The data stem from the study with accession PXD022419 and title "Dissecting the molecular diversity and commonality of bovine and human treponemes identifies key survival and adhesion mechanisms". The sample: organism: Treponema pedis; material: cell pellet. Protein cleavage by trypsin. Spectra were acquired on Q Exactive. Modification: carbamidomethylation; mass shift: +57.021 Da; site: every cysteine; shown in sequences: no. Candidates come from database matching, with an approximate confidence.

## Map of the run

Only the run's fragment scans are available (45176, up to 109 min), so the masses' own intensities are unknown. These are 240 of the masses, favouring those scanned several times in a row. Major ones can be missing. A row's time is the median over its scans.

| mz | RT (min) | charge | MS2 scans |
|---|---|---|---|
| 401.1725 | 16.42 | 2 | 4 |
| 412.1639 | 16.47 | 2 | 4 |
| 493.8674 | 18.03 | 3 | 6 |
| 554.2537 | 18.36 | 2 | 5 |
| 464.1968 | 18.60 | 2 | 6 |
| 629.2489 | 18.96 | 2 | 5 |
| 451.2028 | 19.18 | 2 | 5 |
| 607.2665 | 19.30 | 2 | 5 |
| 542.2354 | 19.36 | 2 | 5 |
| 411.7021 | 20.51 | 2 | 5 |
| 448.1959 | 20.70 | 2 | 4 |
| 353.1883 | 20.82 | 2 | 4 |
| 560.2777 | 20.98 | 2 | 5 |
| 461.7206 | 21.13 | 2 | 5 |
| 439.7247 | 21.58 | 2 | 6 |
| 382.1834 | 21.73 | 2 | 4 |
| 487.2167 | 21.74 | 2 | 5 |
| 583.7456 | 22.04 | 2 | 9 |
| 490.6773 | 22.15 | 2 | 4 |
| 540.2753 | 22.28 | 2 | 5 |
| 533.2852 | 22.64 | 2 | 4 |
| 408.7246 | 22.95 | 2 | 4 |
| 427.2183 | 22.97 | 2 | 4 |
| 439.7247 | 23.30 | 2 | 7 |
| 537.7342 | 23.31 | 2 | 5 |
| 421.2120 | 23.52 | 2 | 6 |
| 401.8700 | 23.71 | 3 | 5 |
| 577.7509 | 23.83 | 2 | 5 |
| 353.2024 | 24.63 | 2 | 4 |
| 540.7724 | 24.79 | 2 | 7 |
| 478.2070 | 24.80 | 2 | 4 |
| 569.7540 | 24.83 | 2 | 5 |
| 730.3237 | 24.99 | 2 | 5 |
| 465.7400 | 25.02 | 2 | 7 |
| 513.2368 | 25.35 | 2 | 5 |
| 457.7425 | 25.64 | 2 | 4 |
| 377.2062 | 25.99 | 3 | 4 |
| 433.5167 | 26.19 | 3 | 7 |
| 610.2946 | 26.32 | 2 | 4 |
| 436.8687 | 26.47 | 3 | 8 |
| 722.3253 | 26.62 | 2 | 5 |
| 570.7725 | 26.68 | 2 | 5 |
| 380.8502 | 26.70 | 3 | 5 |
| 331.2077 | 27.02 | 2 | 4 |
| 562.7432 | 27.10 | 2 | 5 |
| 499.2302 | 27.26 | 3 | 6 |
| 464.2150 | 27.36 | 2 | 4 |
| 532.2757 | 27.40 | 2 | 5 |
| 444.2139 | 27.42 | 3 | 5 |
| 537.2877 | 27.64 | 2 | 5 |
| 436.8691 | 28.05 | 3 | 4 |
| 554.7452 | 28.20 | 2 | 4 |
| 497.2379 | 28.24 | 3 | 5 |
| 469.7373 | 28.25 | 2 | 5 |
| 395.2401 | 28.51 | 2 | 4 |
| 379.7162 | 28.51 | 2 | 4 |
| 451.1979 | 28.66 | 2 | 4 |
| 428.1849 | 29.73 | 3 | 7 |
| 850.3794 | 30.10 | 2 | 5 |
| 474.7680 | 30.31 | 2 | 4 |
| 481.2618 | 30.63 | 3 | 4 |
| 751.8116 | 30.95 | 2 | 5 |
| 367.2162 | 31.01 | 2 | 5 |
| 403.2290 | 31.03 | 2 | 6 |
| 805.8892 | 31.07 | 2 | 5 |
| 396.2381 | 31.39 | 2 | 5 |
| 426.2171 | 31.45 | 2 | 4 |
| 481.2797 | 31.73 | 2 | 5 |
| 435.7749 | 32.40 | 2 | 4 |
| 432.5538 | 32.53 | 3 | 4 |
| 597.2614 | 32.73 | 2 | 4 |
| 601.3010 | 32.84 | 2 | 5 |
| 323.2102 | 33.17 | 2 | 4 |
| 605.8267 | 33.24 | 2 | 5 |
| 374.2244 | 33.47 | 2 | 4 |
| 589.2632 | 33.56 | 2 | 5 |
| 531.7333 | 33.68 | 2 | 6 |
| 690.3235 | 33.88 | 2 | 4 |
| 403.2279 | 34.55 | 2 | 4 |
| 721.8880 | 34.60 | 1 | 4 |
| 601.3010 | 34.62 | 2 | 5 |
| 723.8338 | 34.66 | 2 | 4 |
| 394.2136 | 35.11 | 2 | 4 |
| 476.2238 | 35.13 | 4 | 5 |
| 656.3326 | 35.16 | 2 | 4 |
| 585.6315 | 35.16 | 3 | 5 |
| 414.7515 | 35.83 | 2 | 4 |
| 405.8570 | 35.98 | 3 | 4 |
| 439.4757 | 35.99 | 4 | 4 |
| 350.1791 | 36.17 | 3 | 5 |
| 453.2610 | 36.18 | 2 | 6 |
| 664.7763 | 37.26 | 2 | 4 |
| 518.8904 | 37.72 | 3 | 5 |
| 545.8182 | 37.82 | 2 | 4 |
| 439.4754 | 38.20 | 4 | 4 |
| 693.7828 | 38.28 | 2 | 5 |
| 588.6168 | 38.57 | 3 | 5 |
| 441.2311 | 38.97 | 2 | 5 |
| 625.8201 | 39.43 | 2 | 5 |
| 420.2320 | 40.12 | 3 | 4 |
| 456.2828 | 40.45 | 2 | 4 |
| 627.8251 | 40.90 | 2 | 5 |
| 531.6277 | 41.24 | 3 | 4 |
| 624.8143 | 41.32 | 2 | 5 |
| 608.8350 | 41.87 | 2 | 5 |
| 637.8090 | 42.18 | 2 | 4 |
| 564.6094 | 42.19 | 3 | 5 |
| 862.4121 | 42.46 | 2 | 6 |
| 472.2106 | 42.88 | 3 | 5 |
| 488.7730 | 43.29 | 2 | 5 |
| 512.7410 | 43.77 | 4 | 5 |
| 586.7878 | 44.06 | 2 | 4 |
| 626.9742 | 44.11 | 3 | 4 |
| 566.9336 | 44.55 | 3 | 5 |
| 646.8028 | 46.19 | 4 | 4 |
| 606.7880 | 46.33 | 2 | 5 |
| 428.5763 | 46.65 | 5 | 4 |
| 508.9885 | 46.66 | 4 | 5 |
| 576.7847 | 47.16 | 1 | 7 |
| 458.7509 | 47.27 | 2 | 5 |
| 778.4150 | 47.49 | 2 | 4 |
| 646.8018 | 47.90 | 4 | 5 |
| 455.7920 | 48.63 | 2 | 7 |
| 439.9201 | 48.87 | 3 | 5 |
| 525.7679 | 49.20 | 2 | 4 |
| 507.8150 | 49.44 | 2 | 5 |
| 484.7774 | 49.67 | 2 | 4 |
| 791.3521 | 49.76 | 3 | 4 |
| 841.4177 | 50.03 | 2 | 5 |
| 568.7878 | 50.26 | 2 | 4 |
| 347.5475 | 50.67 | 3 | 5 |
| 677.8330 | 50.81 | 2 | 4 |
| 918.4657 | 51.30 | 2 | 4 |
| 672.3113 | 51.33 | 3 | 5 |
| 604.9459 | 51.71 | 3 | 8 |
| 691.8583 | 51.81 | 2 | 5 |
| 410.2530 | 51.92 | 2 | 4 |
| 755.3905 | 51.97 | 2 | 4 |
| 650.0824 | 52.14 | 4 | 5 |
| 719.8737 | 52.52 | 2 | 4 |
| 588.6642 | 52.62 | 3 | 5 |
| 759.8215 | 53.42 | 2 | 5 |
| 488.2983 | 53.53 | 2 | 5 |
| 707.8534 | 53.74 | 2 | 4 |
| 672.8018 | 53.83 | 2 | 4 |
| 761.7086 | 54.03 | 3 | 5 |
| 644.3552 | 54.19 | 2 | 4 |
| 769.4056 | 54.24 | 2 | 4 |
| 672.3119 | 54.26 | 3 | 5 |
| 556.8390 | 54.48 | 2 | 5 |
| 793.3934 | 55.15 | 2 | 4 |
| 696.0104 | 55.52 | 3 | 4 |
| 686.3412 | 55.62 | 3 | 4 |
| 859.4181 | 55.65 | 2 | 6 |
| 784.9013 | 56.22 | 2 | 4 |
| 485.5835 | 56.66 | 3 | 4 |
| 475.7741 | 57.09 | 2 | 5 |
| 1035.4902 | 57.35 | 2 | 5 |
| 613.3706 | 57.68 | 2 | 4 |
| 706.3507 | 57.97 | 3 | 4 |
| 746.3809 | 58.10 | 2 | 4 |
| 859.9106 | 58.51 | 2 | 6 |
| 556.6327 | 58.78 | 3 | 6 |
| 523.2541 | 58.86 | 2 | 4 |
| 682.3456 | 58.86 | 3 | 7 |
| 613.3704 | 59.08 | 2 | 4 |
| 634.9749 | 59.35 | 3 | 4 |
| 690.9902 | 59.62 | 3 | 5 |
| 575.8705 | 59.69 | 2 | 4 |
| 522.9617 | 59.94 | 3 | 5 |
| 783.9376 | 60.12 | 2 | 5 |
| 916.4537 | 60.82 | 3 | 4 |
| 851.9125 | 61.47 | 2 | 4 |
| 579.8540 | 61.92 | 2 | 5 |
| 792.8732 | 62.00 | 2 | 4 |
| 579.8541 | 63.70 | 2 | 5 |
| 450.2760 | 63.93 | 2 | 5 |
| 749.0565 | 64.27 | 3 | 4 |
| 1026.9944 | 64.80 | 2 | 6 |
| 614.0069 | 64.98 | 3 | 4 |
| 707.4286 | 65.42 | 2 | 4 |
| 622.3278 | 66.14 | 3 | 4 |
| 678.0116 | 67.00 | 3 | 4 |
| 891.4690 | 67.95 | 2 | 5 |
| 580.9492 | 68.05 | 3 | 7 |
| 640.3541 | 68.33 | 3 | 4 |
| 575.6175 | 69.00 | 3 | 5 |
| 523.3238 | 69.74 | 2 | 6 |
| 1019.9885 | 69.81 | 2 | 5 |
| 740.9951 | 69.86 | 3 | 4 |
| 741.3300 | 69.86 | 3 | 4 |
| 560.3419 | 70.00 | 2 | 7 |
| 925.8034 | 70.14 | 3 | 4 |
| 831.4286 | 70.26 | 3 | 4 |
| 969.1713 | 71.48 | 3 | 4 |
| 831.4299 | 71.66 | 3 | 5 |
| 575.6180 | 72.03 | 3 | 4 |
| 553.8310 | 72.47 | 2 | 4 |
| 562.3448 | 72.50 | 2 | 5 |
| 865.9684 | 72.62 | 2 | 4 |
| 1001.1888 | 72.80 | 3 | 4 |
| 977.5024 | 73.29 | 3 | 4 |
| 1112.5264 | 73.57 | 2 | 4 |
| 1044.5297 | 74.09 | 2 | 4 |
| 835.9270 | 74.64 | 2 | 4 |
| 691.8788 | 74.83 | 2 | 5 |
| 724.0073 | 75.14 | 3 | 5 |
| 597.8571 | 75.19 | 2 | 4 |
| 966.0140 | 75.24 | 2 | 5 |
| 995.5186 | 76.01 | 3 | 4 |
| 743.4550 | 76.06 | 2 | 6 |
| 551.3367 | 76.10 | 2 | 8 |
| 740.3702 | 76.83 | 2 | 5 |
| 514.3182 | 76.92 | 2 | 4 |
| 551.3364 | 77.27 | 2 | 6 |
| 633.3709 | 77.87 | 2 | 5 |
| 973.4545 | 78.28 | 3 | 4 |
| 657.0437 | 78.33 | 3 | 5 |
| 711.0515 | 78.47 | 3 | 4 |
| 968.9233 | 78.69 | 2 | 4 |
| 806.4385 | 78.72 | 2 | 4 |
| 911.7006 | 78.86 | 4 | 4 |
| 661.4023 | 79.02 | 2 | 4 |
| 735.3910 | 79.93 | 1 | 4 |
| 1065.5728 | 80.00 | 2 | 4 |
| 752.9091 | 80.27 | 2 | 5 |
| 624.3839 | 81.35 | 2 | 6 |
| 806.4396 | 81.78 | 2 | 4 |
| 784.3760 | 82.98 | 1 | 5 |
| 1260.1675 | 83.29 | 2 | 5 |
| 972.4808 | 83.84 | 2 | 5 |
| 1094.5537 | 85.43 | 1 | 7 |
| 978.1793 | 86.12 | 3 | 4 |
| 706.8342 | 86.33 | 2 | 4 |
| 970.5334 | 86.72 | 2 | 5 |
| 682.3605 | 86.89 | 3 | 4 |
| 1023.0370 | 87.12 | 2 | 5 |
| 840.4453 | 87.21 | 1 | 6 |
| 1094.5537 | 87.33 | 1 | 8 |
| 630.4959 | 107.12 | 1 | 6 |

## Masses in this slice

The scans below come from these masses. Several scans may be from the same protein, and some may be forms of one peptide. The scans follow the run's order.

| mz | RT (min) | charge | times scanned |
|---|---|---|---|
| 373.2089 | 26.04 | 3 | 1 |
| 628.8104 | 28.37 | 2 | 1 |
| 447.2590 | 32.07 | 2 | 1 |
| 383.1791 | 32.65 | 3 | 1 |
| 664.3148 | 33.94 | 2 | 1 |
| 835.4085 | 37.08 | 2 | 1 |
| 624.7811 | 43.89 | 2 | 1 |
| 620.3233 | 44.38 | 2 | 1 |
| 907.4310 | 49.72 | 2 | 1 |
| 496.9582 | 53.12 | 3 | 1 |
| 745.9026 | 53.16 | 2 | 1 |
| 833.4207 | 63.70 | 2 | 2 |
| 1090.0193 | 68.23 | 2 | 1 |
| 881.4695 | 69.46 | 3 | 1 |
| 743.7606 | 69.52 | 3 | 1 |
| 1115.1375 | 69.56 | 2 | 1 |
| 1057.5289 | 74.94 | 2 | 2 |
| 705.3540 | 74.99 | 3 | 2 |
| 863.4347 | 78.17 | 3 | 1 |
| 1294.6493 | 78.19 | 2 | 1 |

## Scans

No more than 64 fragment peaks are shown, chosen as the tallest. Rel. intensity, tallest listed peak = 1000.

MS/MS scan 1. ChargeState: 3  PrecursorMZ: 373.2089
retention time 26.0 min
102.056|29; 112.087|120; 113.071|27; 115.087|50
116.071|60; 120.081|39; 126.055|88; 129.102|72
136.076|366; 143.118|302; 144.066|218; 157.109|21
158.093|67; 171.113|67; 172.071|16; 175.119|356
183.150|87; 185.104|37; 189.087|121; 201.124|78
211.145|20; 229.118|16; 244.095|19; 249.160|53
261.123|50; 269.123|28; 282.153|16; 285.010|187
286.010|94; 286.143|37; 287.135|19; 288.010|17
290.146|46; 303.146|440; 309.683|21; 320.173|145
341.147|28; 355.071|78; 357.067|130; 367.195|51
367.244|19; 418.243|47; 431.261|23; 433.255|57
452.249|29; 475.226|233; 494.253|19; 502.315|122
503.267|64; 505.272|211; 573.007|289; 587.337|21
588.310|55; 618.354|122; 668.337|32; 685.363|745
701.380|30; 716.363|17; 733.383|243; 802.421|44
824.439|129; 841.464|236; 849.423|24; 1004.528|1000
Labelled peaks: y1 175.119, y4 475.226, y5 588.310, y6 685.363, y7 841.464, y8 1004.528, b3 433.255, y1-H2O 157.109, y1-NH3 158.093, y2-NH3 287.135, y5-NH3++ 286.143, y6-NH3 668.337, y7-NH3 824.439, y8-NH3++ 494.253, a2 249.160, int(IG-CO) 143.118, int(IG) 171.113, int(GN) 172.071, int(PI-CO) 183.150, int(PI) 211.145, int(NE) 244.095, int(YR) 320.173, int(RPI) 367.244, imm(E) 102.056, imm(R-NH3) 112.087, imm(Y) 136.076
Peptide call: LYRPIGNER [almost certain, 99%]
Source protein: Serine protease (TPE_0763, S6A859, Treponema pedis)
Looks chimeric with: DTGIDLSKDR (3+, m/z 373.86): y2 290.146, y3 418.243, y4 505.272, y5 618.354, y6 733.383

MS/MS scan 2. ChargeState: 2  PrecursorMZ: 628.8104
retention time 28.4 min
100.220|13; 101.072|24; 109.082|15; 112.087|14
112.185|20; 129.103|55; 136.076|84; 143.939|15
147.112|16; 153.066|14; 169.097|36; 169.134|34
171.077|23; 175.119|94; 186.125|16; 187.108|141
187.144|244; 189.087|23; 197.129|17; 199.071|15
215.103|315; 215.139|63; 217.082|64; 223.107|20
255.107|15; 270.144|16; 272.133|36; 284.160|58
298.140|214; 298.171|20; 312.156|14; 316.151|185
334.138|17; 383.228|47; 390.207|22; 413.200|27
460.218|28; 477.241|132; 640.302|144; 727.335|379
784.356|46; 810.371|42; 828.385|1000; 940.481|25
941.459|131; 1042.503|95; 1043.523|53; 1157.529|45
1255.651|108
Labelled peaks: y1 175.119, y3 390.207, y4 477.241, y5 640.302, y6 727.335, y7 828.385, y8 941.459, y9 1042.503, y10 1157.529, b2 215.103, b3 316.151, y2-NH3 272.133, y4-NH3 460.218, y7-H2O 810.371, b3-H2O 298.140, a2 187.108, int(TS-H2O) 171.077, int(TI-CO) 187.144, int(TS) 189.087, int(TI-H2O) 197.129, int(DT-H2O) 199.071, int(TI) 215.139, int(DT) 217.082, imm(R-NH3) 112.087, imm(Y) 136.076
Peptide call: VDTITSYSTNR [almost certain, 99%]
Source protein: Serine protease (TPE_0763, S6A859, Treponema pedis)

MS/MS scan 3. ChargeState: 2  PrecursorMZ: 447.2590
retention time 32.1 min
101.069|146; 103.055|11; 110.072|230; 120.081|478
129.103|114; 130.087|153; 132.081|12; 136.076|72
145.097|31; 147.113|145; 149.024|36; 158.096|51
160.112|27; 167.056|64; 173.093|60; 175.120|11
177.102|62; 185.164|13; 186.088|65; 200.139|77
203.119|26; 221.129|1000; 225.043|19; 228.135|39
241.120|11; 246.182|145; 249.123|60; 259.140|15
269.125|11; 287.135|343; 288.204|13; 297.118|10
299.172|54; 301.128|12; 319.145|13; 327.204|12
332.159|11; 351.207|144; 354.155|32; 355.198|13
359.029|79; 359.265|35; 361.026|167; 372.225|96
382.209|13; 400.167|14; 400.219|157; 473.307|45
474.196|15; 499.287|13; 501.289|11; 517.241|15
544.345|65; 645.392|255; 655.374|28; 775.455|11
Labelled peaks: y1 147.113, y2 246.182, y3 359.265, y4 473.307, y5 544.345, y6 645.392, b2 249.123, y1-H2O 129.103, y1-NH3 130.087, b3-H2O 332.159, b5-H2O 517.241, a2 221.129, int(TA-CO) 145.097, int(TA) 173.093, int(AN) 186.088, int(NI-CO) 200.139, int(NI) 228.135, int(TAN-H2O) 269.125, int(TAN) 287.135, int(ANI) 299.172, int(NIV) 327.204, int(TANI) 400.219, imm(F) 120.081
Peptide call: TFTANIVK [almost certain, 99%]
Source protein: Serine protease (TPE_0763, S6A859, Treponema pedis)

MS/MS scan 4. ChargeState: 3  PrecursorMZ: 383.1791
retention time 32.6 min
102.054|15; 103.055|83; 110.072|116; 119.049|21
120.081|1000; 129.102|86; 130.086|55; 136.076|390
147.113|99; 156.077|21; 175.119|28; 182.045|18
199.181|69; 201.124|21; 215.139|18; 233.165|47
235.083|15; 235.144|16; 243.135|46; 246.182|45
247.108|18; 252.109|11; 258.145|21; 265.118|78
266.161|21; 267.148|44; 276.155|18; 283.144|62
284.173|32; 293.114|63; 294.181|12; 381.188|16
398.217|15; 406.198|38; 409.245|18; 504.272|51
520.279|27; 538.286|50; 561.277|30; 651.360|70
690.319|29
Labelled peaks: y1 147.113, y2 284.173, y3 398.217, y4 561.277, y5 690.319, y1-H2O 129.102, y1-NH3 130.086, y2-H2O 266.161, y3-NH3 381.188, a2 267.148, int(NH) 252.109, int(YE-CO) 265.118, int(YE) 293.114, imm(E) 102.054, imm(H) 110.072, imm(F) 120.081, imm(Y) 136.076
Peptide call: FFYEYNHK [almost certain, 99%]
Source protein: Serine protease (TPE_0763, S6A859, Treponema pedis)

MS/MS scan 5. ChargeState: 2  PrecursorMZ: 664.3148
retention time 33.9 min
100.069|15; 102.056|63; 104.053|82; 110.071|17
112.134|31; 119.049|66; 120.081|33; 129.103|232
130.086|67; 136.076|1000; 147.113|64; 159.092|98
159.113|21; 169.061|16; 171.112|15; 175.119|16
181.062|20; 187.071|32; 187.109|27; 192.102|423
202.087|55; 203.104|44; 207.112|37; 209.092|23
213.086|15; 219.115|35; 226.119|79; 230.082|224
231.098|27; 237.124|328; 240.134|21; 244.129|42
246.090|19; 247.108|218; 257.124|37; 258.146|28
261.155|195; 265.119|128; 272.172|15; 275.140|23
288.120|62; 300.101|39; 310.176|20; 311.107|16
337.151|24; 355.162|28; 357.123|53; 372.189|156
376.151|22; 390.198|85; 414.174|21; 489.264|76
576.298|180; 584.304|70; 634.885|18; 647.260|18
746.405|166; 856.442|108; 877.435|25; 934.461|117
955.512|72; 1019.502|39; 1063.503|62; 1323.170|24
Labelled peaks: y1 147.113, y2 261.155, y3 390.198, y4 489.264, y5 576.298, y7 746.405, y8 877.435, y9 934.461, y10 1063.503, b2 265.119, y1-H2O 129.103, y1-NH3 130.086, y2-NH3 244.129, y3-H2O 372.189, b2-H2O 247.108, b3-H2O 376.151, a2 237.124, int(SV-CO) 159.113, int(EG-H2O) 169.061, int(GL) 171.112, int(EG) 187.071, int(SV) 187.109, int(TE-CO) 203.104, int(TE-H2O) 213.086, int(TE) 231.098, int(GLS-H2O) 240.134, int(GMG) 246.090, int(GLS) 258.146, int(TEG) 288.120, imm(E) 102.056, imm(M) 104.053, imm(Y) 136.076
Peptide call: YTEGMGLSVENK [almost certain, 99%]
Source protein: Serine protease (TPE_0763, S6A859, Treponema pedis)

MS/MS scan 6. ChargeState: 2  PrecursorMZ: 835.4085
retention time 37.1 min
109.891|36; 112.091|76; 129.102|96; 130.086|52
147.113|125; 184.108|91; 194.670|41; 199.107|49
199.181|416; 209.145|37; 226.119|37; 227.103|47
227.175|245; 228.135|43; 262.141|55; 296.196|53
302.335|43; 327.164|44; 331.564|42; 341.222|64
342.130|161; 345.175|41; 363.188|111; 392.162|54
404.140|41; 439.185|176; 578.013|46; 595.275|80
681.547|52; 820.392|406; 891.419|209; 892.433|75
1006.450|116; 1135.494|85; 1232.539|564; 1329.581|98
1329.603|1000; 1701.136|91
Labelled peaks: y1 147.113, y2 262.141, y3 363.188, y5 595.275, y7 820.392, y8 891.419, y9 1006.450, y10 1135.494, y11 1232.539, y12 1329.603, b2 227.175, b3 341.222, y1-H2O 129.102, y1-NH3 130.086, y3-H2O 345.175, a2 199.181, int(PE-CO) 199.107, int(PQ) 226.119, int(PE) 227.103, int(LN) 228.135, int(PQT) 327.164, int(PED) 342.130, int(PPED) 439.185
Peptide call: ILNPPEDAPQTMTDK [almost certain, 99%]
Source protein: Serine protease (TPE_0763, S6A859, Treponema pedis)

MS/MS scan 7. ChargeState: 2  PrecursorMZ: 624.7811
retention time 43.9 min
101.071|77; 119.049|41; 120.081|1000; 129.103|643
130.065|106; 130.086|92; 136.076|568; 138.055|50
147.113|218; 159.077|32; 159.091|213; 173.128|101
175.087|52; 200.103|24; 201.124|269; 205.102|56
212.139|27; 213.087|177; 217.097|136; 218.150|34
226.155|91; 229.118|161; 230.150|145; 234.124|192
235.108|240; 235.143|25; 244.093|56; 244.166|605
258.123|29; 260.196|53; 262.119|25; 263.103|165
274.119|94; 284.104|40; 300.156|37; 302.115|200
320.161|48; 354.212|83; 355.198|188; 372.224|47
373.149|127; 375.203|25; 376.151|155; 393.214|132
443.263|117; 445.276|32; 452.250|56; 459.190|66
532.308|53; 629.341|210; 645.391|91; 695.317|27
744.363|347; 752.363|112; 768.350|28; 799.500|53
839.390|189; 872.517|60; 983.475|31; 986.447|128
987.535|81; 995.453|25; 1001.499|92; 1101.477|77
Labelled peaks: y1 147.113, y2 218.150, y4 452.250, y7 752.363, y8 839.390, y9 986.447, y10 1101.477, b2 263.103, y1-H2O 129.103, y1-NH3 130.086, y2-NH3 201.124, a2 235.108, imm(F) 120.081
Peptide call: FDFSGNESFAK [almost certain, 99%]
Source protein: Serine protease (TPE_0763, S6A859, Treponema pedis)
Looks chimeric with: TKYPDYTGSIDWAQPK (3+, m/z 623.97): b2 230.150, y2 244.166, y3 372.224, b3 393.214, y4 443.263, y5 629.341, y6 744.363, b6 768.350, y9 1001.499

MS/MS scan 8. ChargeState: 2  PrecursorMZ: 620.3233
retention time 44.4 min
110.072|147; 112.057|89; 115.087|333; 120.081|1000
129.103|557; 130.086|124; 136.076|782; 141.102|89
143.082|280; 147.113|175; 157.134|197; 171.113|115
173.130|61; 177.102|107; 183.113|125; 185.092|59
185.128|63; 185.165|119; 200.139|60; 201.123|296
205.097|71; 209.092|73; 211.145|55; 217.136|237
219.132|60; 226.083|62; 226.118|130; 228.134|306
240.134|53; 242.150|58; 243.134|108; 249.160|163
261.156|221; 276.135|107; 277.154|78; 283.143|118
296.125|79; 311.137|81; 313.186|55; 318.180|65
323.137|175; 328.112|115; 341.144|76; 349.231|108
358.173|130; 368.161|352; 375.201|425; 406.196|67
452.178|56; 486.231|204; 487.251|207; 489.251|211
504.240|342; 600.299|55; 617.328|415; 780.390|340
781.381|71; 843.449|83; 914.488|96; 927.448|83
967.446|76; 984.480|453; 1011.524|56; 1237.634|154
Labelled peaks: y1 147.113, y2 261.156, y3 375.201, y4 504.240, y5 617.328, y6 780.390, y7 927.448, y8 984.480, b2 143.082, b4 313.186, y1-H2O 129.103, y1-NH3 130.086, y3-NH3 358.173, y4-H2O 486.231, y5-NH3 600.299, y8-NH3 967.446, a2 115.087, int(AI-CO) 157.134, int(IG) 171.113, int(GF-CO) 177.102, int(AI) 185.128, int(GF) 205.097, int(AIG) 242.150, int(LE) 243.134, int(YL-CO) 249.160, int(YL) 277.154, int(FY-CO) 283.143, int(FY) 311.137, int(IGF) 318.180, int(GFY) 368.161, int(YLE) 406.196, imm(F) 120.081, imm(Y) 136.076
Peptide call: AAIGFYLENNK [almost certain, 99%]
Source protein: Serine protease (TPE_0763, S6A859, Treponema pedis)

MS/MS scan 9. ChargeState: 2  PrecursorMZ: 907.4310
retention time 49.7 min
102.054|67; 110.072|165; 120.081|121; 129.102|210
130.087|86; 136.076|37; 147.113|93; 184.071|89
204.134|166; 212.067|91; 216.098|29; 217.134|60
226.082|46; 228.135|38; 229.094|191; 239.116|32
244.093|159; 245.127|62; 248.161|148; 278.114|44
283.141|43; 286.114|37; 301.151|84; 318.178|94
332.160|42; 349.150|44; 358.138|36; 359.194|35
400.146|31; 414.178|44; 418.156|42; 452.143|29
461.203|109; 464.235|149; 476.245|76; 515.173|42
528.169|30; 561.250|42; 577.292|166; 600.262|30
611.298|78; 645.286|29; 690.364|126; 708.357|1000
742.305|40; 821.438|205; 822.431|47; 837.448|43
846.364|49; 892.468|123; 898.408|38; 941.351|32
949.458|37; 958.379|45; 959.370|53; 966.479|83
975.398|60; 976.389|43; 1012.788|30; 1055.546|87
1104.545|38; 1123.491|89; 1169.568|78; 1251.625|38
Labelled peaks: y1 147.113, y2 248.161, y4 464.235, y5 611.298, y6 708.357, y7 821.438, y8 892.468, y9 1055.546, y10 1169.568, b4 418.156, b6 645.286, y1-H2O 129.102, y1-NH3 130.087, y3-H2O 359.194, b4-H2O 400.146, b5-NH3 515.173, b7-NH3 742.305, b9-NH3 976.389, int(NE-CO) 216.098, int(PF-CO) 217.134, int(NE-H2O) 226.082, int(NL) 228.135, int(NE) 244.093, int(PF) 245.127, int(NY) 278.114, int(PFS) 332.160, int(NYA) 349.150, int(NEN) 358.138, int(PFSE) 461.203, imm(E) 102.054, imm(F) 120.081, imm(Y) 136.076
Peptide call: SSNENLNYALPFSETK [highly likely, 90%]
Source protein: Serine protease (TPE_0763, S6A859, Treponema pedis)
Looks chimeric with: NNGEFFHEFITGTNGK (2+, m/z 906.42): y2 204.134, b2 229.094, b3 286.114, y3 318.178, y5 476.245, y6 577.292, y8 837.448, b8 975.398

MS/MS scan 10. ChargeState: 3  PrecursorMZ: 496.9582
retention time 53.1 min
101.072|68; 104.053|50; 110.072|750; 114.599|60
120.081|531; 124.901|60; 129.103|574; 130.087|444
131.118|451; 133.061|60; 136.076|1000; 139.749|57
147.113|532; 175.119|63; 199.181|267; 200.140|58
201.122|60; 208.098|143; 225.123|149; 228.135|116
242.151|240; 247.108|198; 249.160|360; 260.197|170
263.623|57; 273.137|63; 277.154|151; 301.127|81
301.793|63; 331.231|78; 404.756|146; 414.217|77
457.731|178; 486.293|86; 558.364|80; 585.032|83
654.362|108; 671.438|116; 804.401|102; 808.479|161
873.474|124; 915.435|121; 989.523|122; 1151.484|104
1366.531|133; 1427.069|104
Labelled peaks: y1 147.113, y2 260.197, y3 331.231, y5 558.364, y6 671.438, y7++ 404.756, y8++ 486.293, b2 242.151, y1-H2O 129.103, y1-NH3 130.087, b2-NH3 225.123, int(LN-CO) 200.140, int(LN) 228.135, int(YL-CO) 249.160, int(YH-CO) 273.137, int(YL) 277.154, int(YH) 301.127, int(LYH) 414.217, imm(Q) 101.072, imm(H) 110.072, imm(Y) 136.076
Peptide call: LQYLYHLNLALK [almost certain, 99%]
Source protein: Serine protease (TPE_0763, S6A859, Treponema pedis)

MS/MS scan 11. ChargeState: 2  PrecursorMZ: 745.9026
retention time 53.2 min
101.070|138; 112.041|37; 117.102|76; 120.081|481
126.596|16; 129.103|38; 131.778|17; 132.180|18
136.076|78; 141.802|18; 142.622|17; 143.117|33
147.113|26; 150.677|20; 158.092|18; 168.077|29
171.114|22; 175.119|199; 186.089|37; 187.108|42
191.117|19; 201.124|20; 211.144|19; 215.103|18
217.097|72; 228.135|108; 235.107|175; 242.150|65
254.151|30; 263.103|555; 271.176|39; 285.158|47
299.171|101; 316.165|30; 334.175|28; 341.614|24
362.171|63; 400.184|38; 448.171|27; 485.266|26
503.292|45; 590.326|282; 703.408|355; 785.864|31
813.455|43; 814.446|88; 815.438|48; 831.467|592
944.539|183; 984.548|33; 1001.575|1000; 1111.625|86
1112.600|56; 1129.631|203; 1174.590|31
Labelled peaks: y1 175.119, y4 503.292, y5 590.326, y6 703.408, y7 831.467, y9 1001.575, y10 1129.631, b2 263.103, b3 362.171, y1-NH3 158.092, y2-NH3 271.176, y7-H2O 813.455, y7-NH3 814.446, y9-NH3 984.548, y10-H2O 1111.625, y10-NH3 1112.600, a2 235.107, a3 334.175, int(GI-CO) 143.117, int(GI) 171.114, int(QG) 186.089, int(DV-CO) 187.108, int(LS) 201.124, int(DV) 215.103, int(VQ) 228.135, int(IQ) 242.150, int(VQG) 285.158, int(QGI) 299.171, int(DVQG) 400.184, imm(Q) 101.070, imm(F) 120.081
Peptide call: FDVQGIQLSTNIR [almost certain, 99%]
Source protein: Serine protease (TPE_0763, S6A859, Treponema pedis)

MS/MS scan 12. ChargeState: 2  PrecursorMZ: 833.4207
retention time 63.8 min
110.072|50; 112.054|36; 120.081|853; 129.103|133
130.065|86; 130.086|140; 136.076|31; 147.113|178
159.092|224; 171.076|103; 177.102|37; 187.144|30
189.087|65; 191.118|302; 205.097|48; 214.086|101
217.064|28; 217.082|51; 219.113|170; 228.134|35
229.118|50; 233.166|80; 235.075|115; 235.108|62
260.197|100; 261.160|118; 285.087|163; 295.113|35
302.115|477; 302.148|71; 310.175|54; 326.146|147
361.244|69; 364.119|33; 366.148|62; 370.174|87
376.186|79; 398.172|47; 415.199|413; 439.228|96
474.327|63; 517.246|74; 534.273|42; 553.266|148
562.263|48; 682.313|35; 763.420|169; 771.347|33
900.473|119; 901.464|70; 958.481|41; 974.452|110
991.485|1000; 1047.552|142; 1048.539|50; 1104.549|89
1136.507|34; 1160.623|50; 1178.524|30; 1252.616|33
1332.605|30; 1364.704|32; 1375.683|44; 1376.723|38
Labelled peaks: y1 147.113, y2 310.175, y4 553.266, y8 991.485, y9 1104.549, y11 1364.704, b2 302.115, b3 415.199, b4 562.263, y1-H2O 129.103, y1-NH3 130.086, y8-NH3 974.452, a4 534.273, int(NI) 228.134, int(DL) 229.118, int(LF-CO) 233.166, int(LF) 261.160, int(PNN) 326.146, int(DLF) 376.186, int(IPNN) 439.228, int(PNNINE) 682.313, imm(F) 120.081, imm(Y) 136.076, imm(W) 159.092
Peptide call: WDLFIPNNINEYK [almost certain, 99%]
Source protein: Serine protease (TPE_0763, S6A859, Treponema pedis)

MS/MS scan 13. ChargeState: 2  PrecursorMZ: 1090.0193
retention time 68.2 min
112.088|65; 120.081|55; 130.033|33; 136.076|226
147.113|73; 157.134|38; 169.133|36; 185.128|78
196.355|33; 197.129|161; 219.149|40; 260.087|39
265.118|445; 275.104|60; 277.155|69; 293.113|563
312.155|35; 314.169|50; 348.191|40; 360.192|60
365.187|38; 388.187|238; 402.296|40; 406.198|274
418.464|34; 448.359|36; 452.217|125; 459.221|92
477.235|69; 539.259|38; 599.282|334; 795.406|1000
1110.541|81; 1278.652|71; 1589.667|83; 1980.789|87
Labelled peaks: y1 147.113, y3 365.187, y4 452.217, y5 599.282, y7 795.406, y10 1110.541, b2 293.113, b3 406.198, b4 477.235, b2-H2O 275.104, b3-H2O 388.187, b4-H2O 459.221, a2 265.118, int(LA-CO) 157.134, int(PV-CO) 169.133, int(LA) 185.128, int(PV) 197.129, int(GDS) 260.087, int(YL) 277.155, int(DPV) 312.155, int(YLA) 348.191, imm(F) 120.081, imm(Y) 136.076
Peptide call: EYLALGDSGYSLDPVFSSMK [highly likely, 90%]
Source protein: Serine protease (TPE_0763, S6A859, Treponema pedis)

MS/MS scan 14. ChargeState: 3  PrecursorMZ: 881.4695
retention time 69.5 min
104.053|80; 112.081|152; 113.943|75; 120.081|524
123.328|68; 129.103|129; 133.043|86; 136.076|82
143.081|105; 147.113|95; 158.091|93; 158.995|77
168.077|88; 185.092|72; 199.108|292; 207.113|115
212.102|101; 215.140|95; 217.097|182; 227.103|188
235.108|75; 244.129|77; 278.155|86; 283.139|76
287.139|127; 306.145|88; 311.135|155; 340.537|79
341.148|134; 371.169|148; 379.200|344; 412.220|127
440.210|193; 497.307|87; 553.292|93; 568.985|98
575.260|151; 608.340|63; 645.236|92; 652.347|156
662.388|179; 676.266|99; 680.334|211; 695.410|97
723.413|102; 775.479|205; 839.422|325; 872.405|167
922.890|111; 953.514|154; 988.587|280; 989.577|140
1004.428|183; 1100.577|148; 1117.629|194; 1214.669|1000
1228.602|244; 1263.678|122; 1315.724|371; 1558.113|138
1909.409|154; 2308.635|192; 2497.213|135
Labelled peaks: y1 147.113, y2 278.155, y3 379.200, y6 662.388, y7 775.479, y10 988.587, y11 1117.629, y12 1214.669, y13 1315.724, b2 235.108, b3 306.145, b12 1004.428, y1-H2O 129.103, b2-H2O 217.097, b10-H2O 872.405, a2 207.113, int(AA) 143.081, int(SP) 185.092, int(TP) 199.108, int(GGP) 212.102, int(IT) 215.140, int(PE) 227.103, int(PEGG) 341.148, imm(M) 104.053, imm(F) 120.081
Peptide call: FSAAASPGNSGGPLITPEGGVLGIITMK [highly likely, 90%]
Source protein: Serine protease (TPE_0763, S6A859, Treponema pedis)

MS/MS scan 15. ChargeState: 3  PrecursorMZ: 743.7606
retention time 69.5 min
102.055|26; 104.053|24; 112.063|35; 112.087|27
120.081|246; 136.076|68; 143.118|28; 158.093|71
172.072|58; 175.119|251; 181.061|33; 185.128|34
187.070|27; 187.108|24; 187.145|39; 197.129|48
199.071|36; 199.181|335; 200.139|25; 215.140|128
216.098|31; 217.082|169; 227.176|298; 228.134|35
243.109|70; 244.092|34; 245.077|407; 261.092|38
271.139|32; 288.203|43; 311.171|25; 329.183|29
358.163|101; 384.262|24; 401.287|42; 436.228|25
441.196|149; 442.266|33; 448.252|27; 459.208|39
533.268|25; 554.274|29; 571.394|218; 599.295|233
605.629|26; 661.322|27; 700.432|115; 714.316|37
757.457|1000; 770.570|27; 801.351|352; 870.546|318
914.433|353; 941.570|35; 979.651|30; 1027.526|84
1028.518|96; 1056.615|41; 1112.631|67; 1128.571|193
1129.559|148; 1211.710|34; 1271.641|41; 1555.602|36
Labelled peaks: y1 175.119, y2 288.203, y3 401.287, y5 571.394, y6 700.432, y7 757.457, y8 870.546, y9 941.570, y11 1112.631, y12 1211.710, b2 227.176, y1-NH3 158.093, y3-NH3 384.262, b12-NH3 1271.641, a2 199.181, int(GN) 172.072, int(AL) 185.128, int(GE) 187.070, int(SV) 187.108, int(LN-CO) 200.139, int(NT) 216.098, int(LN) 228.134, int(GNA) 243.109, int(GEG) 244.092, int(VGN) 271.139, int(LNT-H2O) 311.171, int(LNT) 329.183, int(LLNT) 442.266, imm(E) 102.055, imm(R-NH3) 112.087, imm(F) 120.081
Peptide call: ILLNTQTFSVGNALGEGIIIR [almost certain, 99%]
Source protein: Serine protease (TPE_0763, S6A859, Treponema pedis)
Looks chimeric with: DEITLLSDYFNR (2+, m/z 743.37): b2 245.077, b3 358.163, y3 436.228, b4 459.208, y4 599.295, y5 714.316, y6 801.351, y7 914.433, y8 1027.526, y9 1128.571

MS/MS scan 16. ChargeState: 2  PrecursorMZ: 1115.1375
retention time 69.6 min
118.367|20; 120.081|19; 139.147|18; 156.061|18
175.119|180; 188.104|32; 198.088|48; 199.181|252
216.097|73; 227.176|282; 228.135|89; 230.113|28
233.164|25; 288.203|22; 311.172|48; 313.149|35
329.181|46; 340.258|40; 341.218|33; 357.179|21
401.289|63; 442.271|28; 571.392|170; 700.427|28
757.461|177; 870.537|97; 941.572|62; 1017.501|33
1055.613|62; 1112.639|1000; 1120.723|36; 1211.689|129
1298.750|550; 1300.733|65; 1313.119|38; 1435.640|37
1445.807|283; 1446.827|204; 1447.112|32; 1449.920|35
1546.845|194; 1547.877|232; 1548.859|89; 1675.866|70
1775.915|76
The same neutral mass as scan 15, at another charge and at about the same time. Recurring here: that scan's y3, y5, y6, y7, y8, y9, y11 and y12.
Labelled peaks: y1 175.119, y2 288.203, y3 401.289, y5 571.392, y6 700.427, y7 757.461, y8 870.537, y9 941.572, y10 1055.613, y11 1112.639, y12 1211.689, y13 1298.750, y14 1445.807, y15 1546.845, b2 227.176, b3 340.258, a2 199.181, int(NT-CO) 188.104, int(NT-H2O) 198.088, int(NT) 216.097, int(LN) 228.135, int(TQ) 230.113, int(LNT-H2O) 311.172, int(LNT) 329.181, int(LLN) 341.218, imm(F) 120.081
Peptide call: ILLNTQTFSVGNALGEGIIIR [almost certain, 99%]
Source protein: Serine protease (TPE_0763, S6A859, Treponema pedis)

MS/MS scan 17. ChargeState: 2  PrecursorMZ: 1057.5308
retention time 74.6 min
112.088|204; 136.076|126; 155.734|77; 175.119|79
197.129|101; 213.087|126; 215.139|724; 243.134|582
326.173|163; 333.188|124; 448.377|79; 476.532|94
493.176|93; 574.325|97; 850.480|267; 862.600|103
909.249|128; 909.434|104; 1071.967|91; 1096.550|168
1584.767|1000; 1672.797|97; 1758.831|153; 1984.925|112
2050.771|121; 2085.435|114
Labelled peaks: y1 175.119, y3 333.188, y5 574.325, y7 850.480, y9 1096.550, y13 1584.767, y15 1758.831, b2 243.134, a2 215.139, int(PD) 213.087, int(PDL) 326.173, imm(R-NH3) 112.088, imm(Y) 136.076
Peptide call: ELISSPDLYMDYILQASR [highly likely, 90%]
Source protein: Serine protease (TPE_0763, S6A859, Treponema pedis)

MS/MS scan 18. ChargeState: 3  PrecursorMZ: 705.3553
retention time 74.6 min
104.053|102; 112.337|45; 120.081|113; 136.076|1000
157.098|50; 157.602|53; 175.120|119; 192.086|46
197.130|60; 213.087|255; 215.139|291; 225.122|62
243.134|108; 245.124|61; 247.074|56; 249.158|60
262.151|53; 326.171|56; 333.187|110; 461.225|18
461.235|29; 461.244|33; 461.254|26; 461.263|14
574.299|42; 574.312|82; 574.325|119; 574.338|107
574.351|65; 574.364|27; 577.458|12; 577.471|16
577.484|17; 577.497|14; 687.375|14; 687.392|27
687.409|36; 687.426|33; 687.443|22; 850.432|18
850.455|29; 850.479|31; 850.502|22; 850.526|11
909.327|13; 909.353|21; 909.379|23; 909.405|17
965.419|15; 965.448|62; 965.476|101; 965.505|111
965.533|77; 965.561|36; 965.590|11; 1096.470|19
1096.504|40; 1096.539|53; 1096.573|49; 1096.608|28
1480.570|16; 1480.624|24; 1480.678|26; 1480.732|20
Same neutral mass as scan 17, in a different charge state and at about the same time. Shared peaks include scan 17's b2, y1, y3, y5, y7 and y9.
Labelled peaks: y1 175.120, y2 262.151, y3 333.187, y4 461.244, y5 574.325, y6 687.409, y7 850.479, y8 965.505, y9 1096.539, b2 243.134, y2-NH3 245.124, b2-H2O 225.122, a2 215.139, int(PD) 213.087, int(MD) 247.074, int(PDL) 326.171, imm(M) 104.053, imm(Y) 136.076
Peptide call: ELISSPDLYMDYILQASR [almost certain, 99%]
Source protein: Serine protease (TPE_0763, S6A859, Treponema pedis)

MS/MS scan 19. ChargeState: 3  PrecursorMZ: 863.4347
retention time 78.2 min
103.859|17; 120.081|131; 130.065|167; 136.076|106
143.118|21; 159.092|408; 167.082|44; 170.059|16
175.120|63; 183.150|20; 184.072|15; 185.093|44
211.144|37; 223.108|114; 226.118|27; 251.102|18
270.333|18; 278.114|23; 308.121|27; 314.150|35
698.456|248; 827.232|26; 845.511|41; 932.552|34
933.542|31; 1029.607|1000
Labelled peaks: y1 175.120, y6 698.456, y7 845.511, y8 932.552, y9 1029.607, b2 251.102, b3 308.121, a2 223.108, int(PS-H2O) 167.082, int(LP-CO) 183.150, int(PS) 185.093, int(LP) 211.144, int(YN) 278.114, imm(F) 120.081, imm(Y) 136.076, imm(W) 159.092
Peptide call: SYGSQEIMYNSWLPSFPLTIVR [highly likely, 90%]
Source protein: Serine protease (TPE_0763, S6A859, Treponema pedis)

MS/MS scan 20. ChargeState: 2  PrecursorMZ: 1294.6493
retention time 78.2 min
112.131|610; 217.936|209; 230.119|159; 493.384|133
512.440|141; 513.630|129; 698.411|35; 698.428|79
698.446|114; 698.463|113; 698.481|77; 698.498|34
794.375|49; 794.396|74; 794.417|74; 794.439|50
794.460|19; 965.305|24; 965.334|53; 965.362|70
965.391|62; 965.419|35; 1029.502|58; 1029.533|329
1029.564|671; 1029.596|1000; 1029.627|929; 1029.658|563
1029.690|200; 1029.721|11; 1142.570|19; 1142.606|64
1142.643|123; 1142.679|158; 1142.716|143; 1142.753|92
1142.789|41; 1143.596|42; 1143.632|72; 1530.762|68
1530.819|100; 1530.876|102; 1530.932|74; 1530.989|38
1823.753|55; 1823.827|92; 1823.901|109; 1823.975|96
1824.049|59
Labelled peaks: y6 698.463, y9 1029.596, y10 1142.679, y15 1823.975
Peptide call: SYGSQEIMYNSWLPSFPLTIVR [about even, 60%]
Source protein: Serine protease (TPE_0763, S6A859, Treponema pedis), if the peptide is right

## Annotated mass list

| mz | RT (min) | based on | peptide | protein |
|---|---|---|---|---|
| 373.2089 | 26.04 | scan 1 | LYRPIGNER | Serine protease (S6A859) |
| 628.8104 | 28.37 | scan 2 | VDTITSYSTNR | Serine protease (S6A859) |
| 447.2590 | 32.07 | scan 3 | TFTANIVK | Serine protease (S6A859) |
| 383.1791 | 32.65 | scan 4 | FFYEYNHK | Serine protease (S6A859) |
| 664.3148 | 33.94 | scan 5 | YTEGMGLSVENK | Serine protease (S6A859) |
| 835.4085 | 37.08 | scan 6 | ILNPPEDAPQTMTDK | Serine protease (S6A859) |
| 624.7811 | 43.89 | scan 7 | FDFSGNESFAK | Serine protease (S6A859) |
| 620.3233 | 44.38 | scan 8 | AAIGFYLENNK | Serine protease (S6A859) |
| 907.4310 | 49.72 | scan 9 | SSNENLNYALPFSETK | Serine protease (S6A859) |
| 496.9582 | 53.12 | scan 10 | LQYLYHLNLALK | Serine protease (S6A859) |
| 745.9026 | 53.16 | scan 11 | FDVQGIQLSTNIR | Serine protease (S6A859) |
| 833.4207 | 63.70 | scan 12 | WDLFIPNNINEYK | Serine protease (S6A859) |
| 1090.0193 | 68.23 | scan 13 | EYLALGDSGYSLDPVFSSMK | Serine protease (S6A859) |
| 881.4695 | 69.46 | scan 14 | FSAAASPGNSGGPLITPEGGVLGIITMK | Serine protease (S6A859) |
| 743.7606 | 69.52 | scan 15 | ILLNTQTFSVGNALGEGIIIR | Serine protease (S6A859) |
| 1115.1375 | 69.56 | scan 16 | ILLNTQTFSVGNALGEGIIIR | Serine protease (S6A859) |
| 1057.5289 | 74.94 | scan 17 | ELISSPDLYMDYILQASR | Serine protease (S6A859) |
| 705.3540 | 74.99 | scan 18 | ELISSPDLYMDYILQASR | Serine protease (S6A859) |
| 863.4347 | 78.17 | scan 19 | SYGSQEIMYNSWLPSFPLTIVR | Serine protease (S6A859) |
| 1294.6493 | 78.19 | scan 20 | SYGSQEIMYNSWLPSFPLTIVR (uncertain) | Serine protease (S6A859), if the peptide is right |

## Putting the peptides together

- Scans 1, 2, 3, 4, 5, 6, 7, 8, 9, 10, 11, 12, 13, 14, 15, 16, 17, 18 and 19: 17 peptides of Serine protease (TPE_0763, S6A859, Treponema pedis). These scans cover residues 114-124, 136-168, 189-232, 257-264, 284-291, 297-329, 335-347, 377-403, 491-510, 544-554, 557-569, 581-595 and 636-647 of its 675 residues. Scan 20 may belong here too.